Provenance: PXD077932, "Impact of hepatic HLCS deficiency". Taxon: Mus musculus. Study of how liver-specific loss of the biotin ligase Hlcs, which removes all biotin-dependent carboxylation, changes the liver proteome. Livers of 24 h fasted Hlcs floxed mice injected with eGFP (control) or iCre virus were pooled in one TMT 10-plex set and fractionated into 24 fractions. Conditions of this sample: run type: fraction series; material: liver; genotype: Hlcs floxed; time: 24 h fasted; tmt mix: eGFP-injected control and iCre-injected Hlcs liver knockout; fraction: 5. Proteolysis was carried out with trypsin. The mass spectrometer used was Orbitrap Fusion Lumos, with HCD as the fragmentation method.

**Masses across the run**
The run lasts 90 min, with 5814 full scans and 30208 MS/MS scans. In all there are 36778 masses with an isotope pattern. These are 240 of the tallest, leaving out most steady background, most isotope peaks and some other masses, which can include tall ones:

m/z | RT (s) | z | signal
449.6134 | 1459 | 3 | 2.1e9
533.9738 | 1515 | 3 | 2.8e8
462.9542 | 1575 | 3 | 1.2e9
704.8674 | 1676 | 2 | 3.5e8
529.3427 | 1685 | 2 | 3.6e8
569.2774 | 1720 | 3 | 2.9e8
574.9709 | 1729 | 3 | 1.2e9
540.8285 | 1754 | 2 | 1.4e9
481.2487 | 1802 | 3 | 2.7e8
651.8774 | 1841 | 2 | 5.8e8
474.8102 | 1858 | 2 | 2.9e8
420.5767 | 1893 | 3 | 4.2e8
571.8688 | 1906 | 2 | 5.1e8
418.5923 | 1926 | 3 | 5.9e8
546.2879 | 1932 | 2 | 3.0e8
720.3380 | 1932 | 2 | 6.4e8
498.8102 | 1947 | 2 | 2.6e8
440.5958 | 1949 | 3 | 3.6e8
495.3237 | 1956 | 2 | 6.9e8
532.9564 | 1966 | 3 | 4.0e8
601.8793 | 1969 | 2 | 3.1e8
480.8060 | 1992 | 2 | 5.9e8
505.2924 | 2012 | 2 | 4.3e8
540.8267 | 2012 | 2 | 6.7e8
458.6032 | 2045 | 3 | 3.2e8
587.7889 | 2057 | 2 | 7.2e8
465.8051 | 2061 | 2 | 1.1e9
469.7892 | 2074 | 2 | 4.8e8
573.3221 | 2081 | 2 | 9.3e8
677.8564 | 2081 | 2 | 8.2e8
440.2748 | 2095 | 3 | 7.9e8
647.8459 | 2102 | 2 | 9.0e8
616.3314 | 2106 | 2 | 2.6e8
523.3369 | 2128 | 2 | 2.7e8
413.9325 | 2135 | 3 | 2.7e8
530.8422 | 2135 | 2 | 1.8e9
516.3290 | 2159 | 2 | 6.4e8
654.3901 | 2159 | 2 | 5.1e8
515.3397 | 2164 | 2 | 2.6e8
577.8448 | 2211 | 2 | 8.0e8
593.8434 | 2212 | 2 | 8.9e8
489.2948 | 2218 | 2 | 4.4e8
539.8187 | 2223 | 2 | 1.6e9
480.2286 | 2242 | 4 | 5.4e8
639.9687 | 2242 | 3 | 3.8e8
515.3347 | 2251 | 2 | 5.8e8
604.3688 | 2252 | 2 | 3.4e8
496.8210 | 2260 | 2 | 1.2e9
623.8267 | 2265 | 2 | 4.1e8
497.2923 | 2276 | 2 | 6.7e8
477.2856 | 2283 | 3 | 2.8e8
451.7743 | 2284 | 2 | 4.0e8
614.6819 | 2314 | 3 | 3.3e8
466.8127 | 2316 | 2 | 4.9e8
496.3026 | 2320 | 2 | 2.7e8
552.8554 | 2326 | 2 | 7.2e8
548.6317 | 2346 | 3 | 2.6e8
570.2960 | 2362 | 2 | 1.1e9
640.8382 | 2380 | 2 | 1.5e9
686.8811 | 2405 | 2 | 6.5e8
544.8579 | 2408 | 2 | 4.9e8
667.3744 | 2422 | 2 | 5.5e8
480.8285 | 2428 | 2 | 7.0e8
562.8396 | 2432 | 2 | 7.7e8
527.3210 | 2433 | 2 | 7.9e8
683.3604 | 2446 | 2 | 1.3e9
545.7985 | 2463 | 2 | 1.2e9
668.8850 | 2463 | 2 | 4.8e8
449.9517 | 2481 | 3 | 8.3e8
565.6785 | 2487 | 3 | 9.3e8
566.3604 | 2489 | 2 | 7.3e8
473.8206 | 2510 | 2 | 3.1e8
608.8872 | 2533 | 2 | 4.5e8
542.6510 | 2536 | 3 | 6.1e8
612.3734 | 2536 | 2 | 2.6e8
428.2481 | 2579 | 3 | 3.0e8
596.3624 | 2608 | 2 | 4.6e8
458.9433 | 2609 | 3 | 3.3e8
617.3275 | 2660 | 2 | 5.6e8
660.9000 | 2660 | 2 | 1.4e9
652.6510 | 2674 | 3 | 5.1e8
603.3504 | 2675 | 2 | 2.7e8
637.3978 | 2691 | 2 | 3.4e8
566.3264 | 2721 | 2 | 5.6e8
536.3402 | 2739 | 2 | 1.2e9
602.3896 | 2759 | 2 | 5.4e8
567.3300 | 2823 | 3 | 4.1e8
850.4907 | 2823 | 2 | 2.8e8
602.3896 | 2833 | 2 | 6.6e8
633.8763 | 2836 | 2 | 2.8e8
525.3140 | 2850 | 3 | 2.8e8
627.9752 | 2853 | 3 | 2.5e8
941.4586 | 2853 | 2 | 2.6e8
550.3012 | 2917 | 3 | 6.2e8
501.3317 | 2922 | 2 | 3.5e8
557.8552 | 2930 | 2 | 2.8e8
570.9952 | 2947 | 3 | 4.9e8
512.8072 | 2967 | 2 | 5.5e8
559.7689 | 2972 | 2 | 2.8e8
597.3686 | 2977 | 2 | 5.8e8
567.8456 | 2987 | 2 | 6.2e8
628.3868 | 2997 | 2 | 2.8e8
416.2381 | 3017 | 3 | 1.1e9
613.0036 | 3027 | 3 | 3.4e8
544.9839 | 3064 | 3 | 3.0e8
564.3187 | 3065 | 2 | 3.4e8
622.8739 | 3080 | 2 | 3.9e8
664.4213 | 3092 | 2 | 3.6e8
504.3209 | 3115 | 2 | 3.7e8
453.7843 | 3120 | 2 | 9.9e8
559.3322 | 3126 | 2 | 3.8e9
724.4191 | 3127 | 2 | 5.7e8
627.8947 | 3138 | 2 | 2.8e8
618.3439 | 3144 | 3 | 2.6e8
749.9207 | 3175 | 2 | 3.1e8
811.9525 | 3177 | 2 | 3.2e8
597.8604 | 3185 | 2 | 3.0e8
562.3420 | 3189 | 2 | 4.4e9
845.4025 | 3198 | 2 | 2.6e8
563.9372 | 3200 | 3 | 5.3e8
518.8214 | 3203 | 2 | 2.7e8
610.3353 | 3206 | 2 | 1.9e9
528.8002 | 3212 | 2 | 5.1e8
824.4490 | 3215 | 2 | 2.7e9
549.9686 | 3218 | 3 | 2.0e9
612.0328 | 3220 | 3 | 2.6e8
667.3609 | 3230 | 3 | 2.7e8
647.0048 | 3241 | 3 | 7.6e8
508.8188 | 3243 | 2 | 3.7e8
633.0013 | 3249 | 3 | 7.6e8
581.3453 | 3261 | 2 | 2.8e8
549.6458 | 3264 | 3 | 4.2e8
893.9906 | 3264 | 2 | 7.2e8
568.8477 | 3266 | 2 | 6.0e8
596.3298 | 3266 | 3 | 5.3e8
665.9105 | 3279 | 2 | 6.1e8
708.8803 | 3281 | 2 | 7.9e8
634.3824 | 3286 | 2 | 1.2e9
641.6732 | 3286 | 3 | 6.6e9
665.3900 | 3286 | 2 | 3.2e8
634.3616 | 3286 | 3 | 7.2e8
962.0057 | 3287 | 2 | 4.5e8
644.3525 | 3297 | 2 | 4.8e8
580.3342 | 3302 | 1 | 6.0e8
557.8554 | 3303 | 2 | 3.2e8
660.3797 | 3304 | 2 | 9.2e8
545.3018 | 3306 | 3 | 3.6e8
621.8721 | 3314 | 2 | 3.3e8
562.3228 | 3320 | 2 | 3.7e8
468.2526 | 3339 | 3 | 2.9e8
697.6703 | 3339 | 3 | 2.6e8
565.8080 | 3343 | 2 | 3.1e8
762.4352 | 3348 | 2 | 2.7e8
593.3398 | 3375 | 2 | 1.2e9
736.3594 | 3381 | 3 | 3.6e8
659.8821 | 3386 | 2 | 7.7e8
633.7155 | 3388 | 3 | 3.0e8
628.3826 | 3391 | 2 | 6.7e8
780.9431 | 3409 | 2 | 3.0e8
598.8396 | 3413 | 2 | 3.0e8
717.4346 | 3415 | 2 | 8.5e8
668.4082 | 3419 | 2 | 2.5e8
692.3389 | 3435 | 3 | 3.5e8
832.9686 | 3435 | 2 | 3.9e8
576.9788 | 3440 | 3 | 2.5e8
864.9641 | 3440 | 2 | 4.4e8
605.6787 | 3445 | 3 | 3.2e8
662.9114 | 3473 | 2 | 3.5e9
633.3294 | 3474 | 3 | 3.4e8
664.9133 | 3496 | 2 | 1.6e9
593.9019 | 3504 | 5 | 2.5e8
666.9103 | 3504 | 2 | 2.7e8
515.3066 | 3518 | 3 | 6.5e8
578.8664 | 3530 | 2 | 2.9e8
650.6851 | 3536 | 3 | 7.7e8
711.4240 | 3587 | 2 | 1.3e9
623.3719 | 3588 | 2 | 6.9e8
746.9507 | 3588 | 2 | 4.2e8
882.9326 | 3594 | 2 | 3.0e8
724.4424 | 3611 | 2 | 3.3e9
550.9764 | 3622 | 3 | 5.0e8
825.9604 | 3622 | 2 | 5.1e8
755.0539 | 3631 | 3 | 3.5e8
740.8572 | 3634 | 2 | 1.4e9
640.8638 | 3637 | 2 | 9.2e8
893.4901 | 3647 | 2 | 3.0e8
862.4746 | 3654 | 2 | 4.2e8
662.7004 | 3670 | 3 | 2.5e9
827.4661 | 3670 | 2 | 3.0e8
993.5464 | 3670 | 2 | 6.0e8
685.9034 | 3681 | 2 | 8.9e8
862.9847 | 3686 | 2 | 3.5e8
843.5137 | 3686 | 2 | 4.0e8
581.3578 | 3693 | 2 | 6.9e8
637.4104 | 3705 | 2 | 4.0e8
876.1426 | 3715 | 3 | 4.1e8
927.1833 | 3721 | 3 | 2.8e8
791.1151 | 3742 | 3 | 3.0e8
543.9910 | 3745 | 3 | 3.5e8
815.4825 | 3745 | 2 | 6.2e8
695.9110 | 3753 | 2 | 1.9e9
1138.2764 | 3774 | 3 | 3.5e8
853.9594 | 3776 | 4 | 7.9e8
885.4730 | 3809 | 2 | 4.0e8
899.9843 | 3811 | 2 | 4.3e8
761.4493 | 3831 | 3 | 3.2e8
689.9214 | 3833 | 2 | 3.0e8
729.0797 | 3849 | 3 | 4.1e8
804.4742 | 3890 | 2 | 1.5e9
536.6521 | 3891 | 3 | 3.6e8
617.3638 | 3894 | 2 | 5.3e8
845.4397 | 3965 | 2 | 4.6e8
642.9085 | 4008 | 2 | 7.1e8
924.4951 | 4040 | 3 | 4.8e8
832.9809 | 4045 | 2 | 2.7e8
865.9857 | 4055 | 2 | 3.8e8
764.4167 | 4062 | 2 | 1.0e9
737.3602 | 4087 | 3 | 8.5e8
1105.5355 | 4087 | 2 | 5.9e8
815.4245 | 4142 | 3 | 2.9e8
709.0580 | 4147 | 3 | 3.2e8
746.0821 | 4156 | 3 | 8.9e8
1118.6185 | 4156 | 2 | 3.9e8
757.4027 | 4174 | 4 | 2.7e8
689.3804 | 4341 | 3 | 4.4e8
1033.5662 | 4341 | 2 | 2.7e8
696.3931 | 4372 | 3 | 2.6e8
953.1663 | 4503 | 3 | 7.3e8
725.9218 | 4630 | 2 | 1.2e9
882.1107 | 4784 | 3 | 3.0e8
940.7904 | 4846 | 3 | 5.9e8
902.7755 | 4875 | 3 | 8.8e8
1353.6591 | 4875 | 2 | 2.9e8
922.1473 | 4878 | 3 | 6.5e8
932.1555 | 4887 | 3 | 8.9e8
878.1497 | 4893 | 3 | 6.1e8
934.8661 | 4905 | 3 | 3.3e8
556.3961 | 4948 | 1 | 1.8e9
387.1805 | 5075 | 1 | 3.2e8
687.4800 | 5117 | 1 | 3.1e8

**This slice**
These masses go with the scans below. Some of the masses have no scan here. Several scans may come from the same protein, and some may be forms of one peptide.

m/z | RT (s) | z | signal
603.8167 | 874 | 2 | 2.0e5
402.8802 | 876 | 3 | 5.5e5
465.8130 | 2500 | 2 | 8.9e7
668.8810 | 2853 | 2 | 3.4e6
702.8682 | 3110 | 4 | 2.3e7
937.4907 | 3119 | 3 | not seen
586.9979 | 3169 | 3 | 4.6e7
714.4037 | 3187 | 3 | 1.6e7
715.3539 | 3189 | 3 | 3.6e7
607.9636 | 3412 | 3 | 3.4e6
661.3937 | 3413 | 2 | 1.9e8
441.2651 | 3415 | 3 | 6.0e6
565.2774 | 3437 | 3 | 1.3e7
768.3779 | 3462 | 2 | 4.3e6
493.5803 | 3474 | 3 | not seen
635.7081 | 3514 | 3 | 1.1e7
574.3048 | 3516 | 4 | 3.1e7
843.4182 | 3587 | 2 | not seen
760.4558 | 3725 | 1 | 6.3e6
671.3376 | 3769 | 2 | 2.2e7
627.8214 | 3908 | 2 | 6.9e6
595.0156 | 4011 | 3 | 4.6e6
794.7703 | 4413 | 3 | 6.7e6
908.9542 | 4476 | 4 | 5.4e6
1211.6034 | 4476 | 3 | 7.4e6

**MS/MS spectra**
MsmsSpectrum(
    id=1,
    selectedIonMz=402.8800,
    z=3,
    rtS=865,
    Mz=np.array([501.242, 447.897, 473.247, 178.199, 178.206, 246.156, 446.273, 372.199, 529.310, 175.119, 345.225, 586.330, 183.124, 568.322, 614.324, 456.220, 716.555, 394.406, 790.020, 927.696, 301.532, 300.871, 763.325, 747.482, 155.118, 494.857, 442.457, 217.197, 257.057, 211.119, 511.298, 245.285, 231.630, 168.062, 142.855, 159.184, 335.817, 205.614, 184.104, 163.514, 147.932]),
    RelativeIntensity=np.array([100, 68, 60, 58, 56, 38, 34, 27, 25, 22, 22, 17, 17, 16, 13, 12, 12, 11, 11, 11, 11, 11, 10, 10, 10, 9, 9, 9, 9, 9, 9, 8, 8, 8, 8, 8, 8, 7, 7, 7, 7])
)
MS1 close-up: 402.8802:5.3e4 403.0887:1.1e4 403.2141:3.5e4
Peaks accounted for: 175.119 y1 +R; 246.156 y2 +A; 345.225 y3 +V; 446.273 y4 +T; 372.199 b4; 501.242 b5 +E; 614.324 b6 +L; 529.310 y5-CH4SO; 211.119 b2-NH3; 473.247 a5; 586.330 a6
Proposed peptide: RASGELM[Oxidation]TVAR (confident)
Source protein: Glutamate--cysteine ligase catalytic subunit (Gclc, P97494)

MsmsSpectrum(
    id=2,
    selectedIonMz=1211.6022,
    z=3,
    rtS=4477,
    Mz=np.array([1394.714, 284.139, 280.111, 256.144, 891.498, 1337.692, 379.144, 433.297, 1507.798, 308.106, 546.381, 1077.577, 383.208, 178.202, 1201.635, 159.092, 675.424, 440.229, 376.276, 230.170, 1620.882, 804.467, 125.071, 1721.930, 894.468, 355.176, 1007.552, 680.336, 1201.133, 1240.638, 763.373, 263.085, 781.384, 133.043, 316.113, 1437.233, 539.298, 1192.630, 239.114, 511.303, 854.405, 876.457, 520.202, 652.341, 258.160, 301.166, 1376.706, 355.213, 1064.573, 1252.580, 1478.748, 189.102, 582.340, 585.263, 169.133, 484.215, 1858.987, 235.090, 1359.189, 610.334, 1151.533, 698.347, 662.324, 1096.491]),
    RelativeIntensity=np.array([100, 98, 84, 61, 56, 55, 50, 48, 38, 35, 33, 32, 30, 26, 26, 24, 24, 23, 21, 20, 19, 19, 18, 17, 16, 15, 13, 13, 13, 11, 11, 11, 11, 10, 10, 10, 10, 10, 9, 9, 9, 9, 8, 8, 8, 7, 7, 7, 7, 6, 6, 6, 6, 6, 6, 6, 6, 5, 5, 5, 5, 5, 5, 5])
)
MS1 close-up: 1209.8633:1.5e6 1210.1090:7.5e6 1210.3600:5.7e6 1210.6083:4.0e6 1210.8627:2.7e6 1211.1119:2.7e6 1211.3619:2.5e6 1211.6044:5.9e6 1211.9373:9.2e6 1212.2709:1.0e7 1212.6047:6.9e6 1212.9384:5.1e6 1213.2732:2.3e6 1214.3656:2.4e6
Peaks accounted for: 376.276 y1 +K[TMT6plex]; 433.297 y2 +G; 546.381 y3 +L; 675.424 y4 +E; 804.467 y5 +E; 891.498 y6 +S; 1077.577 y7 +W; 539.298 y7++; 1240.638 y8 +Y; 1337.692 y9 +P; 1394.714 y10 +G; 1507.798 y11 +L; 1620.882 y12 +L; 1721.930 y13 +T; 1858.987 y14 +H; 1201.133 y20++; 308.106 b2 +C[Carbamidomethyl]F; 379.144 b3 +A; 1376.706 y10-H2O; 1192.630 y20-NH3++; 133.043 a1; 280.111 a2; 239.114 TH internal; 256.144 PW-CO internal; 284.139 PW internal; 316.113 AED internal; 355.176 APW internal; 383.208 PWV internal; 440.229 PWVG internal; 610.334 PWVGVA internal; 159.092 W immonium; 230.170 tag ion; 1201.635 y20++ isotope
Proposed peptide: C[Carbamidomethyl]FAPWVGVAEDPVTGSTHTLLGPYWSEELGK[TMT6plex] (confident)
Source protein: Phenazine biosynthesis-like domain-containing protein 2 (Pbld2, Q9CXN7)

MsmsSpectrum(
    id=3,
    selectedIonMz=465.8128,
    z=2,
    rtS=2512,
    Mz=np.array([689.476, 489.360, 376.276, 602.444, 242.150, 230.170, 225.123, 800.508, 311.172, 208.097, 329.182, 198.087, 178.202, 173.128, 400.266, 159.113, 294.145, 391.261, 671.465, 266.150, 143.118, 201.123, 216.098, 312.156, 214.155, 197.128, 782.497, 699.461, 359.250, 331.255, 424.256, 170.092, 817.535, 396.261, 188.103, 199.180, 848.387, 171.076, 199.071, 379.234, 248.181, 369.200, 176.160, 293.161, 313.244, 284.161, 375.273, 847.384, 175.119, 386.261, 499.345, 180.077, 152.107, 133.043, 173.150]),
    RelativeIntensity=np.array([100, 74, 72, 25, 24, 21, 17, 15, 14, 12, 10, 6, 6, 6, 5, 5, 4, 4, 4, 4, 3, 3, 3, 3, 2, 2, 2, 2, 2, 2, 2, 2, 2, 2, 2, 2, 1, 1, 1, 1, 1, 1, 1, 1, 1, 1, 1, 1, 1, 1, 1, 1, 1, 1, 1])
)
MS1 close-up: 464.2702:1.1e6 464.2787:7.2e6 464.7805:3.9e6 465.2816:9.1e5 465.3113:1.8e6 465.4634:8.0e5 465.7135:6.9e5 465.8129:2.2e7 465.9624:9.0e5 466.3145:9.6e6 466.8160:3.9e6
Peaks accounted for: 376.276 y1 +K[TMT6plex]; 489.360 y2 +L; 602.444 y3 +I; 216.098 b3 +AGS; 329.182 b4 +L; 359.250 y1-NH3; 198.087 b3-H2O; 311.172 b4-H2O; 424.256 b5-H2O; 188.103 a3; 173.128 SL-CO internal; 201.123 SL internal; 230.170 tag ion
Proposed peptide: AGSLILK[TMT6plex] (probable)
Source protein: Calmodulin-regulated spectrin-associated protein 2 (Camsap2, Q8C1B1)

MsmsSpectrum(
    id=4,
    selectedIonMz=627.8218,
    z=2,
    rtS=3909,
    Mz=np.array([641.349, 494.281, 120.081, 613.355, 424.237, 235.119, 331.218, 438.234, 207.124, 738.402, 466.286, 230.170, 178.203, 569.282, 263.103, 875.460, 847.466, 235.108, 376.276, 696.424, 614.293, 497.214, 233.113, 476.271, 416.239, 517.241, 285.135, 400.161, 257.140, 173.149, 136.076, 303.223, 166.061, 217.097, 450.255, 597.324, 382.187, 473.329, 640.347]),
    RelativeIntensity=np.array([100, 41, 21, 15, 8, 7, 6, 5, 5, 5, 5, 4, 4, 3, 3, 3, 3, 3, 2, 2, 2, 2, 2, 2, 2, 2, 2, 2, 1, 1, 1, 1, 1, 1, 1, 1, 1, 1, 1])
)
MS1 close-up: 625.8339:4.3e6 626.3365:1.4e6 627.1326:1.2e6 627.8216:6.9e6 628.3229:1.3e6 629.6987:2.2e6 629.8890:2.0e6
Peaks accounted for: 233.113 y2 +DV; 517.241 y4 +HF; 614.293 y5 +P; 331.218 b1 +[TMT6plex]-T; 494.281 b2 +Y; 641.349 b3 +F; 738.402 b4 +P; 875.460 b5 +H; 438.234 b5++; 569.282 b7++ +FD; 476.271 b2-H2O; 303.223 a1; 466.286 a2; 613.355 a3; 847.466 a5; 207.124 PH-CO internal; 235.108 FD-CO internal; 235.119 PH internal; 257.140 HF-CO internal; 263.103 FD internal; 285.135 HF internal; 382.187 FPH internal; 400.161 HFD internal; 497.214 PHFD internal; 120.081 F immonium; 136.076 Y immonium; 230.170 tag ion
Proposed peptide: [TMT6plex]-TYFPHFDV (confident)
Source protein: Hemoglobin subunit alpha (Hba, P01942) (or a close relative)

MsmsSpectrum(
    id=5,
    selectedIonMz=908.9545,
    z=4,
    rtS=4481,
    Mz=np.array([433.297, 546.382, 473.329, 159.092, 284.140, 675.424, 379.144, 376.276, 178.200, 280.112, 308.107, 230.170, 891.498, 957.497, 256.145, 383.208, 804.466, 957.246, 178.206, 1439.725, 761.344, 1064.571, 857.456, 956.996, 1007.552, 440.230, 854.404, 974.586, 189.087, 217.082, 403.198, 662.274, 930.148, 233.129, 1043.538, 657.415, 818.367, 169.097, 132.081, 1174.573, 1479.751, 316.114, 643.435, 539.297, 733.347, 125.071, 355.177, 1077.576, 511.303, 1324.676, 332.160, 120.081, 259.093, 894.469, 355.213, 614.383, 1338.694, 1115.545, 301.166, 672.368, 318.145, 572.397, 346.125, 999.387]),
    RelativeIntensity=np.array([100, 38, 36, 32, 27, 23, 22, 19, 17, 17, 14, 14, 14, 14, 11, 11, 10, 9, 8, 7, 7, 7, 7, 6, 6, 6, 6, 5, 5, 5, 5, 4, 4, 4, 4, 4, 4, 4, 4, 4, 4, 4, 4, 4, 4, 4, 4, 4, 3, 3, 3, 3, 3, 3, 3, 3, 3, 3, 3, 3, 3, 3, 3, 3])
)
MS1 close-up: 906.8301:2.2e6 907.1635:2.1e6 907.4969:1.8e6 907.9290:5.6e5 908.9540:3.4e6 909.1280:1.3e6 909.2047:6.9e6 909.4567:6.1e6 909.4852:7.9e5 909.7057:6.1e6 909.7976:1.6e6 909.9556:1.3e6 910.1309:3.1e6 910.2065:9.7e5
The same neutral mass as scan 2, at another charge and at about the same time. Recurring here: that scan's y1, y2, y3, y4, y5, y6, y7 and y7++.
Peaks accounted for: 376.276 y1 +K[TMT6plex]; 433.297 y2 +G; 546.382 y3 +L; 675.424 y4 +E; 804.466 y5 +E; 891.498 y6 +S; 1077.576 y7 +W; 539.297 y7++; 308.107 b2 +C[Carbamidomethyl]F; 379.144 b3 +A; 662.274 b5 +PW; 761.344 b6 +V; 818.367 b7 +G; 657.415 y4-H2O; 1043.538 y17-H2O++; 280.112 a2; 733.347 a6; 169.097 AP internal; 189.087 ST internal; 217.082 SE internal; 256.145 PW-CO internal; 259.093 EE internal; 284.140 PW internal; 316.114 AED internal; 318.145 GPY internal; 346.125 SEE internal; 355.177 APW internal; 383.208 PWV internal; 440.230 PWVG internal; 120.081 F immonium; 159.092 W immonium; 230.170 tag ion
Proposed peptide: C[Carbamidomethyl]FAPWVGVAEDPVTGSTHTLLGPYWSEELGK[TMT6plex] (probable)
Source protein: Phenazine biosynthesis-like domain-containing protein 2 (Pbld2, Q9CXN7)

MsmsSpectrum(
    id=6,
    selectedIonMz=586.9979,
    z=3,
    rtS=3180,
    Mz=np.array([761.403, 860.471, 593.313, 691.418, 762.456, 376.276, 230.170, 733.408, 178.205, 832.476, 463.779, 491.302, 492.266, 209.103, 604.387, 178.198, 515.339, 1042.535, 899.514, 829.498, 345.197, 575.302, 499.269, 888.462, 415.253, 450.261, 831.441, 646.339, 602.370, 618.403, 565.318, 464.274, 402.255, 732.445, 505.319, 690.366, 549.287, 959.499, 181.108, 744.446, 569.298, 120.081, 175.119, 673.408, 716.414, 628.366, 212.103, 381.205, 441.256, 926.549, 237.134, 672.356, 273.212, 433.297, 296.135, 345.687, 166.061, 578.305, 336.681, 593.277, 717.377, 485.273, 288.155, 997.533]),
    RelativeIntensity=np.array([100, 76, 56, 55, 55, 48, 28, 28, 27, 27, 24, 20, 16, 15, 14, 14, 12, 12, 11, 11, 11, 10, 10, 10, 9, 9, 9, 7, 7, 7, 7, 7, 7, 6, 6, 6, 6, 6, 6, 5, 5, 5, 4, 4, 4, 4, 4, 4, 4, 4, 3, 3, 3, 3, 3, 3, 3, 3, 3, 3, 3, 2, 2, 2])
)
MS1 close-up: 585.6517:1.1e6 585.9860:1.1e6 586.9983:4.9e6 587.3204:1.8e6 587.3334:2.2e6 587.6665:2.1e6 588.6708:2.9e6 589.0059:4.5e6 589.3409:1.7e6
Peaks accounted for: 376.276 y1 +K[TMT6plex]; 491.302 y2 +D; 604.387 y3 +L; 691.418 y4 +S; 762.456 y5 +A; 899.514 y6 +H; 450.261 y6++; 345.197 b1 +[TMT6plex]-D; 492.266 b2 +F; 593.313 b3 +T; 690.366 b4 +P; 761.403 b5 +A; 860.471 b6 +V; 997.533 b7 +H; 499.269 b7++; 578.305 b9++ +AS; 673.408 y4-H2O; 744.446 y5-H2O; 441.256 y6-H2O++; 575.302 b3-H2O; 672.356 b4-H2O; 569.298 b9-H2O++; 464.274 a2; 565.318 a3; 733.408 a5; 832.476 a6; 181.108 HA-CO internal; 209.103 HA internal; 237.134 VH internal; 296.135 HAS internal; 120.081 F immonium; 230.170 tag ion
Proposed peptide: [TMT6plex]-DFTPAVHASLDK[TMT6plex] (confident)
Source protein: Hemoglobin subunit alpha (Hba, P01942) (or a close relative)

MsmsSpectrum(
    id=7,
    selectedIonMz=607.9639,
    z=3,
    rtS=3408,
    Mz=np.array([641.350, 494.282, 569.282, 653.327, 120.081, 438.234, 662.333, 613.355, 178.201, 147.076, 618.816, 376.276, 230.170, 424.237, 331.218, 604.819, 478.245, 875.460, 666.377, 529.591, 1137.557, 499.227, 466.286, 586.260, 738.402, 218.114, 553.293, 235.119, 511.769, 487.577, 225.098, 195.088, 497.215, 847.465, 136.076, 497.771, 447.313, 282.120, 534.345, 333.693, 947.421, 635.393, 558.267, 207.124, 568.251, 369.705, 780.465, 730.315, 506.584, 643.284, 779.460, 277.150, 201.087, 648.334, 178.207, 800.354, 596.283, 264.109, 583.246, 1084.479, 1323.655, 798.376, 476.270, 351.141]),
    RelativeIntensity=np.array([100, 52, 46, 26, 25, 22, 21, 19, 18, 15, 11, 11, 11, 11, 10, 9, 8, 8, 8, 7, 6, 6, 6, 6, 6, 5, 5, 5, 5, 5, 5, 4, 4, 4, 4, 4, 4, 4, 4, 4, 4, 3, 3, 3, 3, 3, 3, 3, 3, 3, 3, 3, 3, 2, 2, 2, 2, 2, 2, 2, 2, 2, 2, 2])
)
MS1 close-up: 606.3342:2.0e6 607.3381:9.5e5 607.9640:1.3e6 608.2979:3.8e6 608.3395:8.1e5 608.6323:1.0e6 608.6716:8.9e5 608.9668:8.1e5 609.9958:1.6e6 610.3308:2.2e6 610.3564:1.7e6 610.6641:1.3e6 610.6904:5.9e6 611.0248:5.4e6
Against scan 4, this peptide measures about 567.24 Da heavier. Recurring here: scan 4's b1, b2, b3, b4, b5, b5++ and b7++. Shifted by that mass: scan 4's y2 to 800.354 (y8 here), y4 to 1084.479 (y10 here).
Peaks accounted for: 147.076 y1 +Q; 218.114 y2 +A; 499.227 y5 +HGS; 586.260 y6 +S; 800.354 y8 +DV; 947.421 y9 +F; 1084.479 y10 +H; 331.218 b1 +[TMT6plex]-T; 494.282 b2 +Y; 641.350 b3 +F; 738.402 b4 +P; 875.460 b5 +H; 438.234 b5++; 511.769 b6++ +F; 1137.557 b7 +D; 569.282 b7++; 618.816 b8++ +V; 1323.655 b9 +S; 662.333 b9++; 201.087 y2-NH3; 568.251 y6-H2O; 476.270 b2-H2O; 653.327 b9-H2O++; 466.286 a2; 613.355 a3; 847.465 a5; 195.088 HG internal; 207.124 PH-CO internal; 225.098 SH internal; 235.119 PH internal; 264.109 SHG-H2O internal; 282.120 SHG internal; 497.215 PHFD internal; 596.283 PHFDV internal; 120.081 F immonium; 136.076 Y immonium; 230.170 tag ion
Proposed peptide: [TMT6plex]-TYFPHFDVSHGSAQ (confident)
Source protein: Hemoglobin subunit alpha (Hba, P01942) (or a close relative)

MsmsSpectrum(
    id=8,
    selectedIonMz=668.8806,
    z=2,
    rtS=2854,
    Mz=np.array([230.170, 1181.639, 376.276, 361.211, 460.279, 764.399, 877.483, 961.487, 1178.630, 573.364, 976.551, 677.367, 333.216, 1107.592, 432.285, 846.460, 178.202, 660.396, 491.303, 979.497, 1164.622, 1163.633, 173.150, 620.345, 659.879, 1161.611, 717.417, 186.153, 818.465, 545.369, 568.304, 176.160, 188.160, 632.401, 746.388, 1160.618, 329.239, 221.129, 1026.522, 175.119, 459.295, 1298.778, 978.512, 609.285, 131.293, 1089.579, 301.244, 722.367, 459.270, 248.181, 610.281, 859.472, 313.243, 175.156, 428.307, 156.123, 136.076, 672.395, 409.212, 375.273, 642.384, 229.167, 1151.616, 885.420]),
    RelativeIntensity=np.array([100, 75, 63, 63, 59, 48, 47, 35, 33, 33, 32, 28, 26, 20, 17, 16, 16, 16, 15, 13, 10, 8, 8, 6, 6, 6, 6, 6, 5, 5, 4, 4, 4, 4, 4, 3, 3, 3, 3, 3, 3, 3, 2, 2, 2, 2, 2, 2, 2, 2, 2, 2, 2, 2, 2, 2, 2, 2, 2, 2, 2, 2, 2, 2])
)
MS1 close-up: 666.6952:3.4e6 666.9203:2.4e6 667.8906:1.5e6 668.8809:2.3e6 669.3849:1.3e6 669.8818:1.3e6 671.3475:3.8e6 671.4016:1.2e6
Peaks accounted for: 376.276 y1 +K[TMT6plex]; 491.303 y2 +D; 620.345 y3 +E; 677.367 y4 +G; 764.399 y5 +S; 877.483 y6 +L; 976.551 y7 +V; 361.211 b1 +[TMT6plex]-M; 460.279 b2 +V; 573.364 b3 +L; 660.396 b4 +S; 717.417 b5 +G; 846.460 b6 +E; 961.487 b7 +D; 746.388 y5-H2O; 859.472 y6-H2O; 642.384 b4-H2O; 333.216 a1; 432.285 a2; 545.369 a3; 632.401 a4; 818.465 a6; 659.879 precursor-H2O++; 230.170 tag ion
Proposed peptide: [TMT6plex]-MVLSGEDK[TMT6plex] (confident)
Source protein: Hemoglobin subunit alpha (Hba, P01942) (or a close relative)

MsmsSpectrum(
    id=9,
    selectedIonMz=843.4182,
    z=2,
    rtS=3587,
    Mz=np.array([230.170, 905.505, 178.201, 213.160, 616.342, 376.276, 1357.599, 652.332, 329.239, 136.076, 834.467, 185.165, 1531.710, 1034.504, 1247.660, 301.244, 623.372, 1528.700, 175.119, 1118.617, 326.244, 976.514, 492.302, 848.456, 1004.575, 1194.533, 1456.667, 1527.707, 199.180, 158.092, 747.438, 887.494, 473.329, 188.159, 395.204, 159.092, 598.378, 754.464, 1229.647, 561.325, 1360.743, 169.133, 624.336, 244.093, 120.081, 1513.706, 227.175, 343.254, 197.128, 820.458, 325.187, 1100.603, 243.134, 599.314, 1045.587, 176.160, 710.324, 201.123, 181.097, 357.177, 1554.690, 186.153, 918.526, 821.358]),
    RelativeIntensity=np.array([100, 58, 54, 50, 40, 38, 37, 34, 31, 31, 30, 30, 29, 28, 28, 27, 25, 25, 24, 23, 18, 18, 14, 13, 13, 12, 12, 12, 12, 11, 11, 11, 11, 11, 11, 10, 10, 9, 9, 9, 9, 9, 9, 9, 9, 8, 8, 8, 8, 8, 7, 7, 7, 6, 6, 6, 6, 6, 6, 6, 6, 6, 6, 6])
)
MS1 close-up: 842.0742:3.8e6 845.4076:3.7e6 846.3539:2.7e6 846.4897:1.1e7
Peaks accounted for: 175.119 y1 +R; 395.204 y3 +YG; 710.324 y5 +WE; 1034.504 y8 +PVQ; 1194.533 y9 +C[Carbamidomethyl]; 1357.599 y10 +Y; 329.239 b1 +[TMT6plex]-V; 492.302 b2 +Y; 652.332 b3 +C[Carbamidomethyl]; 848.456 b5 +PV; 976.514 b6 +Q; 158.092 y1-NH3; 821.358 y6-NH3; 301.244 a1; 624.336 a3; 820.458 a5; 325.187 PVQ internal; 136.076 Y immonium; 159.092 W immonium; 230.170 tag ion
Proposed peptide: [TMT6plex]-VYC[Carbamidomethyl]PVQWEYGR (confident)
Source protein: Glutamine--tRNA ligase (Qars1, Q8BML9)

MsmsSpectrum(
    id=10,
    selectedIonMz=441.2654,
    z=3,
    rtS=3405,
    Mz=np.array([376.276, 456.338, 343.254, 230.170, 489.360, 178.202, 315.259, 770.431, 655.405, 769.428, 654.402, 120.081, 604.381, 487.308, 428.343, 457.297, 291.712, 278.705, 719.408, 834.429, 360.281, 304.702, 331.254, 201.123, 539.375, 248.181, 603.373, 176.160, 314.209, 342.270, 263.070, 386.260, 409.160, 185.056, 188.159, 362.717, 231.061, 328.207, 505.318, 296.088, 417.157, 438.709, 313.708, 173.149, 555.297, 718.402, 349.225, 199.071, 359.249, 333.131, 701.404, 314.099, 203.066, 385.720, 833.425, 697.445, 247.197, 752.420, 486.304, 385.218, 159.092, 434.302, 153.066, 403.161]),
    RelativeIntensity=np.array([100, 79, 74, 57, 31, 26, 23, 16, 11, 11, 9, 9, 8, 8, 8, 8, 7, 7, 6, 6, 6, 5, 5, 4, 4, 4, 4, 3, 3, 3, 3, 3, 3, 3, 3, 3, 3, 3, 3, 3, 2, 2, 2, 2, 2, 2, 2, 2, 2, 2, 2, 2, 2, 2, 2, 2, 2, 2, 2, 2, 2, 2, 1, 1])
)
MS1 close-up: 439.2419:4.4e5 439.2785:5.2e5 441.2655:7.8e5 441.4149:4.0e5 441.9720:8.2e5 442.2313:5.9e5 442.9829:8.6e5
Peaks accounted for: 376.276 y1 +K[TMT6plex]; 489.360 y2 +L; 604.381 y3 +D; 719.408 y4 +D; 343.254 b1 +[TMT6plex]-L; 456.338 b2 +L; 603.373 b3 +M[Oxidation]; 718.402 b4 +D; 833.425 b5 +D; 359.249 y1-NH3; 701.404 y4-H2O; 539.375 b3-CH4SO; 654.402 b4-CH4SO; 769.428 b5-CH4SO; 315.259 a1; 428.343 a2; 203.066 DD-CO internal; 231.061 DD internal; 263.070 M[Oxidation]D internal; 230.170 tag ion
Proposed peptide: [TMT6plex]-LLM[Oxidation]DDLK[TMT6plex] (confident)
Source protein: Long-chain-fatty-acid--CoA ligase 1 (Acsl1, P41216)

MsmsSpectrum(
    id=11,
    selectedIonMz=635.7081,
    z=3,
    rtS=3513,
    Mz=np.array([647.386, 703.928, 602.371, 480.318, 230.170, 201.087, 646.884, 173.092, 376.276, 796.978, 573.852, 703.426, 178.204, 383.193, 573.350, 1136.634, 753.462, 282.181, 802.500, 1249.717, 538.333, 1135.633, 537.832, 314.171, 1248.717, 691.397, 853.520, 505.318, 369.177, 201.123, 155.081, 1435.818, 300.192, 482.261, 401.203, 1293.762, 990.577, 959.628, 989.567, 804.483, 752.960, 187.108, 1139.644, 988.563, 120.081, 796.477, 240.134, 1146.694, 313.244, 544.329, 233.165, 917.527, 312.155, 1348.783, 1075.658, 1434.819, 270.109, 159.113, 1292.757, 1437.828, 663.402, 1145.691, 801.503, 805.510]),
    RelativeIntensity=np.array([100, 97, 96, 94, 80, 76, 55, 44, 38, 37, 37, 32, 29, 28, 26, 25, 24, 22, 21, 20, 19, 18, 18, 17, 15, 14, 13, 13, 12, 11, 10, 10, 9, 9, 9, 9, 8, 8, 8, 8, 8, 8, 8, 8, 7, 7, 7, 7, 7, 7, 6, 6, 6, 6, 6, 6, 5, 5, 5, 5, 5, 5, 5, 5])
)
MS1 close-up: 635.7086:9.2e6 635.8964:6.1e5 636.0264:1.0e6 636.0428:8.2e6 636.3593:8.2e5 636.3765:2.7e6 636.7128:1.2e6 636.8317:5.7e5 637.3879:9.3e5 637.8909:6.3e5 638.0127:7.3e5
Peaks accounted for: 376.276 y1 +K[TMT6plex]; 505.318 y2 +E; 602.371 y3 +P; 959.628 y4 +K[TMT6plex]; 480.318 y4++; 537.832 y5++ +D; 1145.691 y6 +A; 573.350 y6++; 1292.757 y7 +F; 646.884 y7++; 703.426 y8++ +I; 752.960 y9++ +V; 796.477 y10++ +S; 201.087 b2 +AE; 314.171 b3 +L; 401.203 b4 +S; 383.193 b4-H2O; 482.261 b5-H2O; 173.092 a2; 159.113 SV-CO internal; 187.108 SV internal; 201.123 LS internal; 282.181 LSV-H2O internal; 300.192 LSV internal; 544.329 ADK[TMT6plex] internal; 691.397 FADK[TMT6plex] internal; 120.081 F immonium; 230.170 tag ion; 538.333 y5++ isotope; 573.852 y6++ isotope; 1146.694 y6 isotope
Proposed peptide: AELSVIFADK[TMT6plex]PEK[TMT6plex] (confident)
Source protein: Long-chain-fatty-acid--CoA ligase 1 (Acsl1, P41216)

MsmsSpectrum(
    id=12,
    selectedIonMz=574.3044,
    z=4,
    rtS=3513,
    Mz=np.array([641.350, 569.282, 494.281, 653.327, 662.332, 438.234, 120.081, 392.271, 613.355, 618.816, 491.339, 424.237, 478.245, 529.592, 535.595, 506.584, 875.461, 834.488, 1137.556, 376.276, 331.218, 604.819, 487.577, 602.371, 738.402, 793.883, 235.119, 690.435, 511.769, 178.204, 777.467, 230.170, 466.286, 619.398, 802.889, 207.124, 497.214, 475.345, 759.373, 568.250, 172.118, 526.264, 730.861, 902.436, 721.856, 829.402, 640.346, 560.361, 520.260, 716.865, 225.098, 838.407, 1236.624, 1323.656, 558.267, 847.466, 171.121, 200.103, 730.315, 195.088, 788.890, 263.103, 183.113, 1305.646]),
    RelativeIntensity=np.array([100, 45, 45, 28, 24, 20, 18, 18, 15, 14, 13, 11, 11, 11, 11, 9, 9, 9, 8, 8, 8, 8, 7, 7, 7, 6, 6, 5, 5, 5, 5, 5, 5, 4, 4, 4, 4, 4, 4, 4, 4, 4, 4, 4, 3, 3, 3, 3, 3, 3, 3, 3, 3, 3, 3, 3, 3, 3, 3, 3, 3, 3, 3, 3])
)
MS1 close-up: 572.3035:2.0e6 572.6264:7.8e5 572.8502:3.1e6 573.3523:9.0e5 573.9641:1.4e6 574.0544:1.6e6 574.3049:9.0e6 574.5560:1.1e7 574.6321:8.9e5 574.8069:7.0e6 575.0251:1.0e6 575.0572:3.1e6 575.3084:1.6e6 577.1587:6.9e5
Peaks accounted for: nothing assigned
Proposed peptide: unknown

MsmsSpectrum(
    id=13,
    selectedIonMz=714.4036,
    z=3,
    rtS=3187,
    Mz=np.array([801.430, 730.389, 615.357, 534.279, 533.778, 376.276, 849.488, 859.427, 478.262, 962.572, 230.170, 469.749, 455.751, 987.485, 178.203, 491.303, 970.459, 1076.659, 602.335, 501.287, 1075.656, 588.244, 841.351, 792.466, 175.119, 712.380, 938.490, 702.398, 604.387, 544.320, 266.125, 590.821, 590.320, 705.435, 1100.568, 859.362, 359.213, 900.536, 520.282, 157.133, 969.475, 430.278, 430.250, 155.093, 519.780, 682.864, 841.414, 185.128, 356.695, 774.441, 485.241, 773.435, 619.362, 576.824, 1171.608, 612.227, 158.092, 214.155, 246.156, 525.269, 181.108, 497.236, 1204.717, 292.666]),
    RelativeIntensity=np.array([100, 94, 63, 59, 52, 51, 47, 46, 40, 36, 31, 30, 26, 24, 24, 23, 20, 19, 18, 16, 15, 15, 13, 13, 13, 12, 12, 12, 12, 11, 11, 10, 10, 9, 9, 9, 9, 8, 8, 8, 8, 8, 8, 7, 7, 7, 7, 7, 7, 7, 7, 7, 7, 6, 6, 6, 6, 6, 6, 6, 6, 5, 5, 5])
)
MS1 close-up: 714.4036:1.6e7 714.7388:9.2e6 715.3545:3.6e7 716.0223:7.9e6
Peaks accounted for: 376.276 y1 +K[TMT6plex]; 491.303 y2 +D; 246.156 y2++; 604.387 y3 +I; 705.435 y4 +T; 792.466 y5 +S; 849.488 y6 +G; 962.572 y7 +L; 1075.656 y8 +I; 359.213 b1 +[TMT6plex]-E; 430.250 b2 +A; 501.287 b3 +A; 602.335 b4 +T; 730.389 b5 +Q; 801.430 b6 +A; 938.490 b7 +H; 469.749 b7++; 533.778 b8++ +Q; 590.320 b9++ +I; 712.380 b5-H2O; 525.269 b8-NH3++; 702.398 a5; 773.435 a6; 266.125 HQ internal; 230.170 tag ion; 534.279 b8++ isotope; 590.821 b9++ isotope; 1076.659 y8 isotope
Proposed peptide: [TMT6plex]-EAATQAHQILGSTIDK[TMT6plex] (confident)
Source protein: Glutamine--tRNA ligase (Qars1, Q8BML9)

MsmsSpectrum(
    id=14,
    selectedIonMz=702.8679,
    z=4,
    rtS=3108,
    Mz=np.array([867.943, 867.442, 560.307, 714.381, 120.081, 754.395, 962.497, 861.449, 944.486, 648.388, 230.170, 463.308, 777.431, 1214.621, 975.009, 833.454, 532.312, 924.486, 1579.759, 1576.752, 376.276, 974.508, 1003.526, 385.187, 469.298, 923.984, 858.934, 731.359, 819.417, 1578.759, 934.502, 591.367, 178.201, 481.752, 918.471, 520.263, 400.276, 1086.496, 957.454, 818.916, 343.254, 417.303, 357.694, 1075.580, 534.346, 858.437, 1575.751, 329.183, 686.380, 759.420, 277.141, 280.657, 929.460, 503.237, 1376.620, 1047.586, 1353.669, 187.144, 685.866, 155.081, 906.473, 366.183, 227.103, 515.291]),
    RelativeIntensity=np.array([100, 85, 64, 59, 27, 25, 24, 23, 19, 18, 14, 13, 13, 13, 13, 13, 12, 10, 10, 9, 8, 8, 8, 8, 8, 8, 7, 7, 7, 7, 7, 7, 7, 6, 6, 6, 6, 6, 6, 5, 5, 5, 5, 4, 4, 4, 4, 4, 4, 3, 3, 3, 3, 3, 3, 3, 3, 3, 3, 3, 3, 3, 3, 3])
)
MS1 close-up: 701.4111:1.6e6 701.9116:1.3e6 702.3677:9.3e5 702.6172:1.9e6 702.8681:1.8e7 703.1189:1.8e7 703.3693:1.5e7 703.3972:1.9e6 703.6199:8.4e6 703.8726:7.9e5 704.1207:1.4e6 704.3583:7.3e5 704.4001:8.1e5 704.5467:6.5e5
Peaks accounted for: 376.276 y1 +K[TMT6plex]; 463.308 y2 +S; 534.346 y3 +A; 591.367 y4 +G; 648.388 y5 +G; 777.431 y6 +E; 906.473 y7 +E; 1003.526 y8 +P; 1214.621 y10 +PN; 685.866 y11++ +R; 754.395 y12++ +H; 818.916 y13++ +E; 867.442 y14++ +P; 923.984 y15++ +L; 974.508 y16++ +T; 343.254 b1 +[TMT6plex]-L; 400.276 b2 +G; 560.307 b3 +C[Carbamidomethyl]; 714.381 b5 +PG; 861.449 b6 +F; 962.497 b7 +T; 1075.580 b8 +L; 759.420 y6-H2O; 858.437 y14-H2O++; 858.934 y14-NH3++; 944.486 b7-H2O; 532.312 a3; 833.454 a6; 934.502 a7; 1047.586 a8; 155.081 PG internal; 227.103 PE internal; 520.263 PEHR internal; 731.359 PEHRPN internal; 120.081 F immonium; 230.170 tag ion; 819.417 y13++ isotope; 867.943 y14++ isotope; 924.486 y15++ isotope; 975.009 y16++ isotope
Proposed peptide: [TMT6plex]-LGC[Carbamidomethyl]PGFTLPEHRPNPEEGGASK[TMT6plex] (confident)
Source protein: Glutamate--cysteine ligase catalytic subunit (Gclc, P97494)

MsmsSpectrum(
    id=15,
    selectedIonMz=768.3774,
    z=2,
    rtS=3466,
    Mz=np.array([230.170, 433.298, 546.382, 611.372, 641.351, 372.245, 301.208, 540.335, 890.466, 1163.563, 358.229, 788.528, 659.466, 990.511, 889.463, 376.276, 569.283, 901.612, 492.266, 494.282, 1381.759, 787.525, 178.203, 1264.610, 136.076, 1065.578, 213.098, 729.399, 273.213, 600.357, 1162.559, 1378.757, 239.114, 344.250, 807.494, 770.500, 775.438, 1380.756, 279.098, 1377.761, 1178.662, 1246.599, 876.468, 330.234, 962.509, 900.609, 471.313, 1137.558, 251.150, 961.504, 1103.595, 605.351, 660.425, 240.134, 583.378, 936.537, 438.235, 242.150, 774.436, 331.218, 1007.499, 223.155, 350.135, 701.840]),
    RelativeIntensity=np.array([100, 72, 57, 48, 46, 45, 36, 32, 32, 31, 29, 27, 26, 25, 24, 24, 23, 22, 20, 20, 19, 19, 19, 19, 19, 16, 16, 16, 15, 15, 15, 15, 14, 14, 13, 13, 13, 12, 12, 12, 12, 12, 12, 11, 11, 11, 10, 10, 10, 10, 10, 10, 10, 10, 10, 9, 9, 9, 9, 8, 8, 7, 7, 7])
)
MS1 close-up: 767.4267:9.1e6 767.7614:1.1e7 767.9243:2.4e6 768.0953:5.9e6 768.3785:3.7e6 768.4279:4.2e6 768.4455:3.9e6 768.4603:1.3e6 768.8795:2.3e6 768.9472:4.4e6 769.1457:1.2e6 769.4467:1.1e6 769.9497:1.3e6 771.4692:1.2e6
Compared with scan 4, the neutral mass is about 281.11 Da heavier. Recurring here: that scan's b1, b2, b3, b5++ and b7++.
Peaks accounted for: 213.098 y2 +HG; 331.218 b1 +[TMT6plex]-T; 494.282 b2 +Y; 641.351 b3 +F; 438.235 b5++ +PH; 1137.558 b7 +FD; 569.283 b7++; 136.076 Y immonium; 230.170 tag ion
Proposed peptide: [TMT6plex]-TYFPHFDVSHG (likely)
Source protein: Hemoglobin subunit alpha (Hba, P01942) (or a close relative), if the peptide is right

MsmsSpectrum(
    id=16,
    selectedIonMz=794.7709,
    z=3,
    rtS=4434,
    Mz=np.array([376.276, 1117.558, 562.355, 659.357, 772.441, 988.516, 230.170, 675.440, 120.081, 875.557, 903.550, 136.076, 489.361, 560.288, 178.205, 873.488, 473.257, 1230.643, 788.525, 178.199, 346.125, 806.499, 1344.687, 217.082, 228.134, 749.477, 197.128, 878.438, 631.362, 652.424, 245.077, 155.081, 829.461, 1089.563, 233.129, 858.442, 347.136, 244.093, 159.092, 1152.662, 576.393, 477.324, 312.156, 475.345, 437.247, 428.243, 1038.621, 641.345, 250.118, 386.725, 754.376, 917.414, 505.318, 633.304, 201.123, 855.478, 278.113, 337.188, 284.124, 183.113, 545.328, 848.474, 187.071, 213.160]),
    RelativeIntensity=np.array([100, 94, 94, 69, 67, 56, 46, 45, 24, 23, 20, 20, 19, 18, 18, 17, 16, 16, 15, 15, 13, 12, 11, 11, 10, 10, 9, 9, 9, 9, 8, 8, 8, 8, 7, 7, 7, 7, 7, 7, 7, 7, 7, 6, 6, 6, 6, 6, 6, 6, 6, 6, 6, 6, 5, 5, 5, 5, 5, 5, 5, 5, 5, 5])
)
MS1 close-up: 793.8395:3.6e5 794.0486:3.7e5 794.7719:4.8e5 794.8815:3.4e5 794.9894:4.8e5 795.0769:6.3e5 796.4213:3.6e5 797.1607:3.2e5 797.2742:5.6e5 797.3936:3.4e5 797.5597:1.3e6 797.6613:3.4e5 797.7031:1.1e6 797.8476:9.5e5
Peaks accounted for: 376.276 y1 +K[TMT6plex]; 562.355 y2 +W; 675.440 y3 +I; 788.525 y4 +L; 875.557 y5 +S; 1038.621 y6 +Y; 1152.662 y7 +N; 473.257 b2 +[TMT6plex]-QD; 560.288 b3 +S; 659.357 b4 +V; 772.441 b5 +I; 873.488 b6 +T; 988.516 b7 +D; 1117.558 b8 +E; 1230.643 b9 +I; 1344.687 b10 +N; 545.328 y2-NH3; 641.345 b4-H2O; 855.478 b6-H2O; 631.362 a4; 1089.563 a8; 183.113 SL-H2O internal; 201.123 SL internal; 213.160 VI internal; 217.082 TD internal; 228.134 IN internal; 245.077 DE internal; 250.118 NY-CO internal; 278.113 NY internal; 346.125 TDE internal; 136.076 Y immonium; 159.092 W immonium; 230.170 tag ion
Proposed peptide: [TMT6plex]-QDSVITDEINYSLIWK[TMT6plex] (confident)
Source protein: Glutamate--cysteine ligase catalytic subunit (Gclc, P97494)

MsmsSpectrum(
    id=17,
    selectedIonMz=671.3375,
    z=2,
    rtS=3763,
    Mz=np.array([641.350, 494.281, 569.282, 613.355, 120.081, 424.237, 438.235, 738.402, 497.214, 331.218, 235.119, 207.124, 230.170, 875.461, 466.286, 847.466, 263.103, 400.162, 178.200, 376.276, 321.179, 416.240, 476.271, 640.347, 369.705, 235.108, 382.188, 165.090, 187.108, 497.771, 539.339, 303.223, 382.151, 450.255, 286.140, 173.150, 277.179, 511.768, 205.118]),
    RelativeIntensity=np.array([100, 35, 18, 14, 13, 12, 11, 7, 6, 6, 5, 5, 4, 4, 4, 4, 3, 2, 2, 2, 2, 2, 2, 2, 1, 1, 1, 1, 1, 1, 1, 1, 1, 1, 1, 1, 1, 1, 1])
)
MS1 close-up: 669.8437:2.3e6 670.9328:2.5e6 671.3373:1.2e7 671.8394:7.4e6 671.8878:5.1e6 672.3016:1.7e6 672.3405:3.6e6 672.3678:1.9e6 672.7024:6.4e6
Relative to scan 4, the neutral mass is about 87.03 Da heavier. The peaks in common include that scan's b1, b2, b3, b4, b5, b5++ and b7++.
Peaks accounted for: 205.118 y2 +VS; 331.218 b1 +[TMT6plex]-T; 494.281 b2 +Y; 641.350 b3 +F; 738.402 b4 +P; 875.461 b5 +H; 438.235 b5++; 511.768 b6++ +F; 569.282 b7++ +D; 187.108 y2-H2O; 476.271 b2-H2O; 303.223 a1; 466.286 a2; 613.355 a3; 847.466 a5; 207.124 PH-CO internal; 235.108 FD-CO internal; 235.119 PH internal; 263.103 FD internal; 382.188 FPH internal; 400.162 HFD internal; 497.214 PHFD internal; 120.081 F immonium; 230.170 tag ion
Proposed peptide: [TMT6plex]-TYFPHFDVS (confident)
Source protein: Hemoglobin subunit alpha (Hba, P01942) (or a close relative)

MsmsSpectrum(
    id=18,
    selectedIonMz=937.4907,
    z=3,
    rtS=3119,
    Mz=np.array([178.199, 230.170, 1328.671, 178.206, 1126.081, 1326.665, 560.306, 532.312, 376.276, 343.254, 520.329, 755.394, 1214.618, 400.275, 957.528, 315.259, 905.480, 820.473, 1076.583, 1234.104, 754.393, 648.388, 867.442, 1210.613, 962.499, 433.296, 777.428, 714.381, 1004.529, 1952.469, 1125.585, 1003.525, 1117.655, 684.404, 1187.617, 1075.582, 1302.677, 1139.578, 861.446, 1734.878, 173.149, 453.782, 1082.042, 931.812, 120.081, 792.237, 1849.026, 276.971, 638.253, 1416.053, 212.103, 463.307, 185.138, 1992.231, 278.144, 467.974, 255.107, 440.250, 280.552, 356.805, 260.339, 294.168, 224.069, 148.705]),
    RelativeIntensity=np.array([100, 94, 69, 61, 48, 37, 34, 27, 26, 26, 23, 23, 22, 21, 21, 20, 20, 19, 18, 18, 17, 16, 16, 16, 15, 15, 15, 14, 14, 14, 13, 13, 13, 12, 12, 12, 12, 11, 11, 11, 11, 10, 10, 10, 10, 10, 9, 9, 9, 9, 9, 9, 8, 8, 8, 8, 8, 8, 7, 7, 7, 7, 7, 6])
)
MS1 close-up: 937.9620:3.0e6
Peaks accounted for: 376.276 y1 +K[TMT6plex]; 463.307 y2 +S; 648.388 y5 +GGA; 777.428 y6 +E; 1003.525 y8 +PE; 1214.618 y10 +PN; 754.393 y12++ +HR; 867.442 y14++ +PE; 343.254 b1 +[TMT6plex]-L; 400.275 b2 +G; 560.306 b3 +C[Carbamidomethyl]; 714.381 b5 +PG; 861.446 b6 +F; 962.499 b7 +T; 1075.582 b8 +L; 315.259 a1; 532.312 a3; 120.081 F immonium; 230.170 tag ion; 1004.529 y8 isotope; 1076.583 b8 isotope
Proposed peptide: [TMT6plex]-LGC[Carbamidomethyl]PGFTLPEHRPNPEEGGASK[TMT6plex] as its M+2 isotope (confident)
Source protein: Glutamate--cysteine ligase catalytic subunit (Gclc, P97494)

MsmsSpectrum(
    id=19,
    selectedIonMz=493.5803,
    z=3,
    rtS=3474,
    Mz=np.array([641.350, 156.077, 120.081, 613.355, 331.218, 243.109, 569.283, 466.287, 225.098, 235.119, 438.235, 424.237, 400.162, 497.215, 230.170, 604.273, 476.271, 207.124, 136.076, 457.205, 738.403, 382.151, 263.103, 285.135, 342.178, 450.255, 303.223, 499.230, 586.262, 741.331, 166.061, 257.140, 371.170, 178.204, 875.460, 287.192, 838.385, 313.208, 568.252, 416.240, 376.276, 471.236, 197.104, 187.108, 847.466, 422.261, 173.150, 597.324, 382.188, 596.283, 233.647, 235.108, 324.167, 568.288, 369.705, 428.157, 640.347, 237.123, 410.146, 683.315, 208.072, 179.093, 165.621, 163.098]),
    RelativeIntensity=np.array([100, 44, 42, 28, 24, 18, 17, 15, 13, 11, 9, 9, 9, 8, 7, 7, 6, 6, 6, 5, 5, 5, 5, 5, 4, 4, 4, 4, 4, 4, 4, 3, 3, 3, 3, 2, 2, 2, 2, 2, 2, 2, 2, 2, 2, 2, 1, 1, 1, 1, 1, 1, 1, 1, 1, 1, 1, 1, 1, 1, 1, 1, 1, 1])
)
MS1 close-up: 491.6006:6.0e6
Relative to scan 17, this peptide measures about 137.06 Da heavier. Shared peaks include that scan's b1, b3, b4, b5, b5++ and b7++. Shifted by that mass: scan 17's y2 to 342.178 (y3 here).
Peaks accounted for: 156.077 y1 +H; 243.109 y2 +S; 342.178 y3 +V; 457.205 y4 +D; 604.273 y5 +F; 741.331 y6 +H; 371.170 y6++; 838.385 y7 +P; 331.218 b1 +[TMT6plex]-T; 641.350 b3 +YF; 738.403 b4 +P; 875.460 b5 +H; 438.235 b5++; 569.283 b7++ +FD; 225.098 y2-H2O; 324.167 y3-H2O; 586.262 y5-H2O; 476.271 b2-H2O; 303.223 a1; 466.287 a2; 613.355 a3; 847.466 a5; 187.108 VS internal; 207.124 PH-CO internal; 235.108 FD-CO internal; 235.119 PH internal; 257.140 HF-CO internal; 263.103 FD internal; 285.135 HF internal; 382.188 FPH internal; 400.162 HFD internal; 497.215 PHFD internal; 499.230 HFDV internal; 596.283 PHFDV internal; 683.315 PHFDVS internal; 120.081 F immonium; 136.076 Y immonium; 230.170 tag ion
Proposed peptide: [TMT6plex]-TYFPHFDVSH (confident)
Source protein: Hemoglobin subunit alpha (Hba, P01942) (or a close relative)

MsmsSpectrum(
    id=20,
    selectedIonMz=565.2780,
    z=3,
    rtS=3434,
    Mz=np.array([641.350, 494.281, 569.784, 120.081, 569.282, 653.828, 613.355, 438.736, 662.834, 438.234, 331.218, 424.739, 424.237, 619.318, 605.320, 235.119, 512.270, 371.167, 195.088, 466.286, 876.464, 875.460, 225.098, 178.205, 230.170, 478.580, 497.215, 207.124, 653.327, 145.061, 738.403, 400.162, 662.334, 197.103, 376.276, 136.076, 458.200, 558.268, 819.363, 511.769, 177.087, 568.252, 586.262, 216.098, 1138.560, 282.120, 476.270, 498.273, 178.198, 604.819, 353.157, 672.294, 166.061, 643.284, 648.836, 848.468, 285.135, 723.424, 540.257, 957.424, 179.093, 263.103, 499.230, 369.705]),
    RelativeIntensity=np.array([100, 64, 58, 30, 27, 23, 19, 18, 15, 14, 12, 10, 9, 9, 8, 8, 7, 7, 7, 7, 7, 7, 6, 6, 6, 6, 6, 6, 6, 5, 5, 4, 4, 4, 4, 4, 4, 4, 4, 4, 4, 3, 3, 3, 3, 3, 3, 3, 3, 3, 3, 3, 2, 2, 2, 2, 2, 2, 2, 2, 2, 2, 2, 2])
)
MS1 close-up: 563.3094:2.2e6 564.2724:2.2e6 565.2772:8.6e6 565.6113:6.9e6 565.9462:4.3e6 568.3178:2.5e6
Against scan 7, this peptide measures about 128.06 Da lighter. Shared peaks include scan 7's b2, b3, b4, b5, b5++, b6++, b7++ and b9++. Shifted by that mass: that scan's y5 to 371.167 (y4 here), y6 to 458.200 (y5 here), y8 to 672.294 (y7 here), y9 to 819.363 (y8 here).
Peaks accounted for: 177.087 y2 +SA; 371.167 y4 +HG; 458.200 y5 +S; 672.294 y7 +DV; 819.363 y8 +F; 331.218 b1 +[TMT6plex]-T; 494.281 b2 +Y; 641.350 b3 +F; 738.403 b4 +P; 875.460 b5 +H; 438.234 b5++; 511.769 b6++ +F; 569.282 b7++ +D; 662.334 b9++ +VS; 216.098 y3-H2O; 353.157 y4-H2O; 476.270 b2-H2O; 653.327 b9-H2O++; 466.286 a2; 613.355 a3; 145.061 GS internal; 195.088 HG internal; 197.103 SH-CO internal; 207.124 PH-CO internal; 225.098 SH internal; 235.119 PH internal; 263.103 FD internal; 282.120 SHG internal; 285.135 HF internal; 400.162 HFD internal; 497.215 PHFD internal; 499.230 HFDV internal; 120.081 F immonium; 136.076 Y immonium; 230.170 tag ion; 876.464 b5 isotope
Proposed peptide: [TMT6plex]-TYFPHFDVSHGSA (confident)
Source protein: Hemoglobin subunit alpha (Hba, P01942) (or a close relative)

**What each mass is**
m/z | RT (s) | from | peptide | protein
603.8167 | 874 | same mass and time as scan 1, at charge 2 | RASGELM[Oxidation]TVAR | Gclc
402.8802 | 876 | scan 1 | RASGELM[Oxidation]TVAR | Gclc
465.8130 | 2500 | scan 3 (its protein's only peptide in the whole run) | AGSLILK[TMT6plex] | Camsap2 (rests on one peptide)
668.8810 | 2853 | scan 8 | [TMT6plex]-MVLSGEDK[TMT6plex] | Hba (or a close relative)
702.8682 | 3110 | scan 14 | [TMT6plex]-LGC[Carbamidomethyl]PGFTLPEHRPNPEEGGASK[TMT6plex] | Gclc
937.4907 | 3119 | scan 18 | [TMT6plex]-LGC[Carbamidomethyl]PGFTLPEHRPNPEEGGASK[TMT6plex] as its M+2 isotope | Gclc
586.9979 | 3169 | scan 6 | [TMT6plex]-DFTPAVHASLDK[TMT6plex] | Hba (or a close relative)
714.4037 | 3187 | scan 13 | [TMT6plex]-EAATQAHQILGSTIDK[TMT6plex] | Qars1
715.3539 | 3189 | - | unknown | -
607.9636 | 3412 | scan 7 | [TMT6plex]-TYFPHFDVSHGSAQ | Hba (or a close relative)
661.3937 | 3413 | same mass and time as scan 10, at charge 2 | [TMT6plex]-LLM[Oxidation]DDLK[TMT6plex] | Acsl1
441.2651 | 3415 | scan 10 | [TMT6plex]-LLM[Oxidation]DDLK[TMT6plex] | Acsl1
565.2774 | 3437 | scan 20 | [TMT6plex]-TYFPHFDVSHGSA | Hba (or a close relative)
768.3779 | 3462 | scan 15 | [TMT6plex]-TYFPHFDVSHG (uncertain) | Hba (or a close relative), if the peptide is right
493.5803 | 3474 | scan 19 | [TMT6plex]-TYFPHFDVSH | Hba (or a close relative)
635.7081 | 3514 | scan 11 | AELSVIFADK[TMT6plex]PEK[TMT6plex] | Acsl1
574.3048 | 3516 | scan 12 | unknown | -
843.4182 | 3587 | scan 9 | [TMT6plex]-VYC[Carbamidomethyl]PVQWEYGR | Qars1
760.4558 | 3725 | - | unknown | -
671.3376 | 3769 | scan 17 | [TMT6plex]-TYFPHFDVS | Hba (or a close relative)
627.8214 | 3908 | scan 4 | [TMT6plex]-TYFPHFDV | Hba (or a close relative)
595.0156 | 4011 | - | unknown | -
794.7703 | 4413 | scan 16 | [TMT6plex]-QDSVITDEINYSLIWK[TMT6plex] | Gclc
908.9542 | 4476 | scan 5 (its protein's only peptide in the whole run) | C[Carbamidomethyl]FAPWVGVAEDPVTGSTHTLLGPYWSEELGK[TMT6plex] | Pbld2 (rests on one peptide)
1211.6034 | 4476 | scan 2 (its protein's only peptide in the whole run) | C[Carbamidomethyl]FAPWVGVAEDPVTGSTHTLLGPYWSEELGK[TMT6plex] | Pbld2 (rests on one peptide)

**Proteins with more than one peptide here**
- Scans 1, 14, 16 and 18: 3 peptides of Glutamate--cysteine ligase catalytic subunit (Gclc, P97494). These scans cover residues 150-171, 565-575 and 589-604 of its 637 residues.
- Scans 4, 6, 7, 8, 17, 19 and 20: 7 peptides of Hemoglobin subunit alpha (Hba, P01942). These scans cover residues 1-8, 42-55 and 117-128 of its 142 residues. Scan 15 may belong here too.
- Scans 9 and 13: 2 peptides of Glutamine--tRNA ligase (Qars1, Q8BML9). These scans cover residues 35-50 and 476-486 of its 775 residues.
- Scans 10 and 11: 2 peptides of Long-chain-fatty-acid--CoA ligase 1 (Acsl1, P41216). These scans cover residues 194-206 and 351-357 of its 699 residues.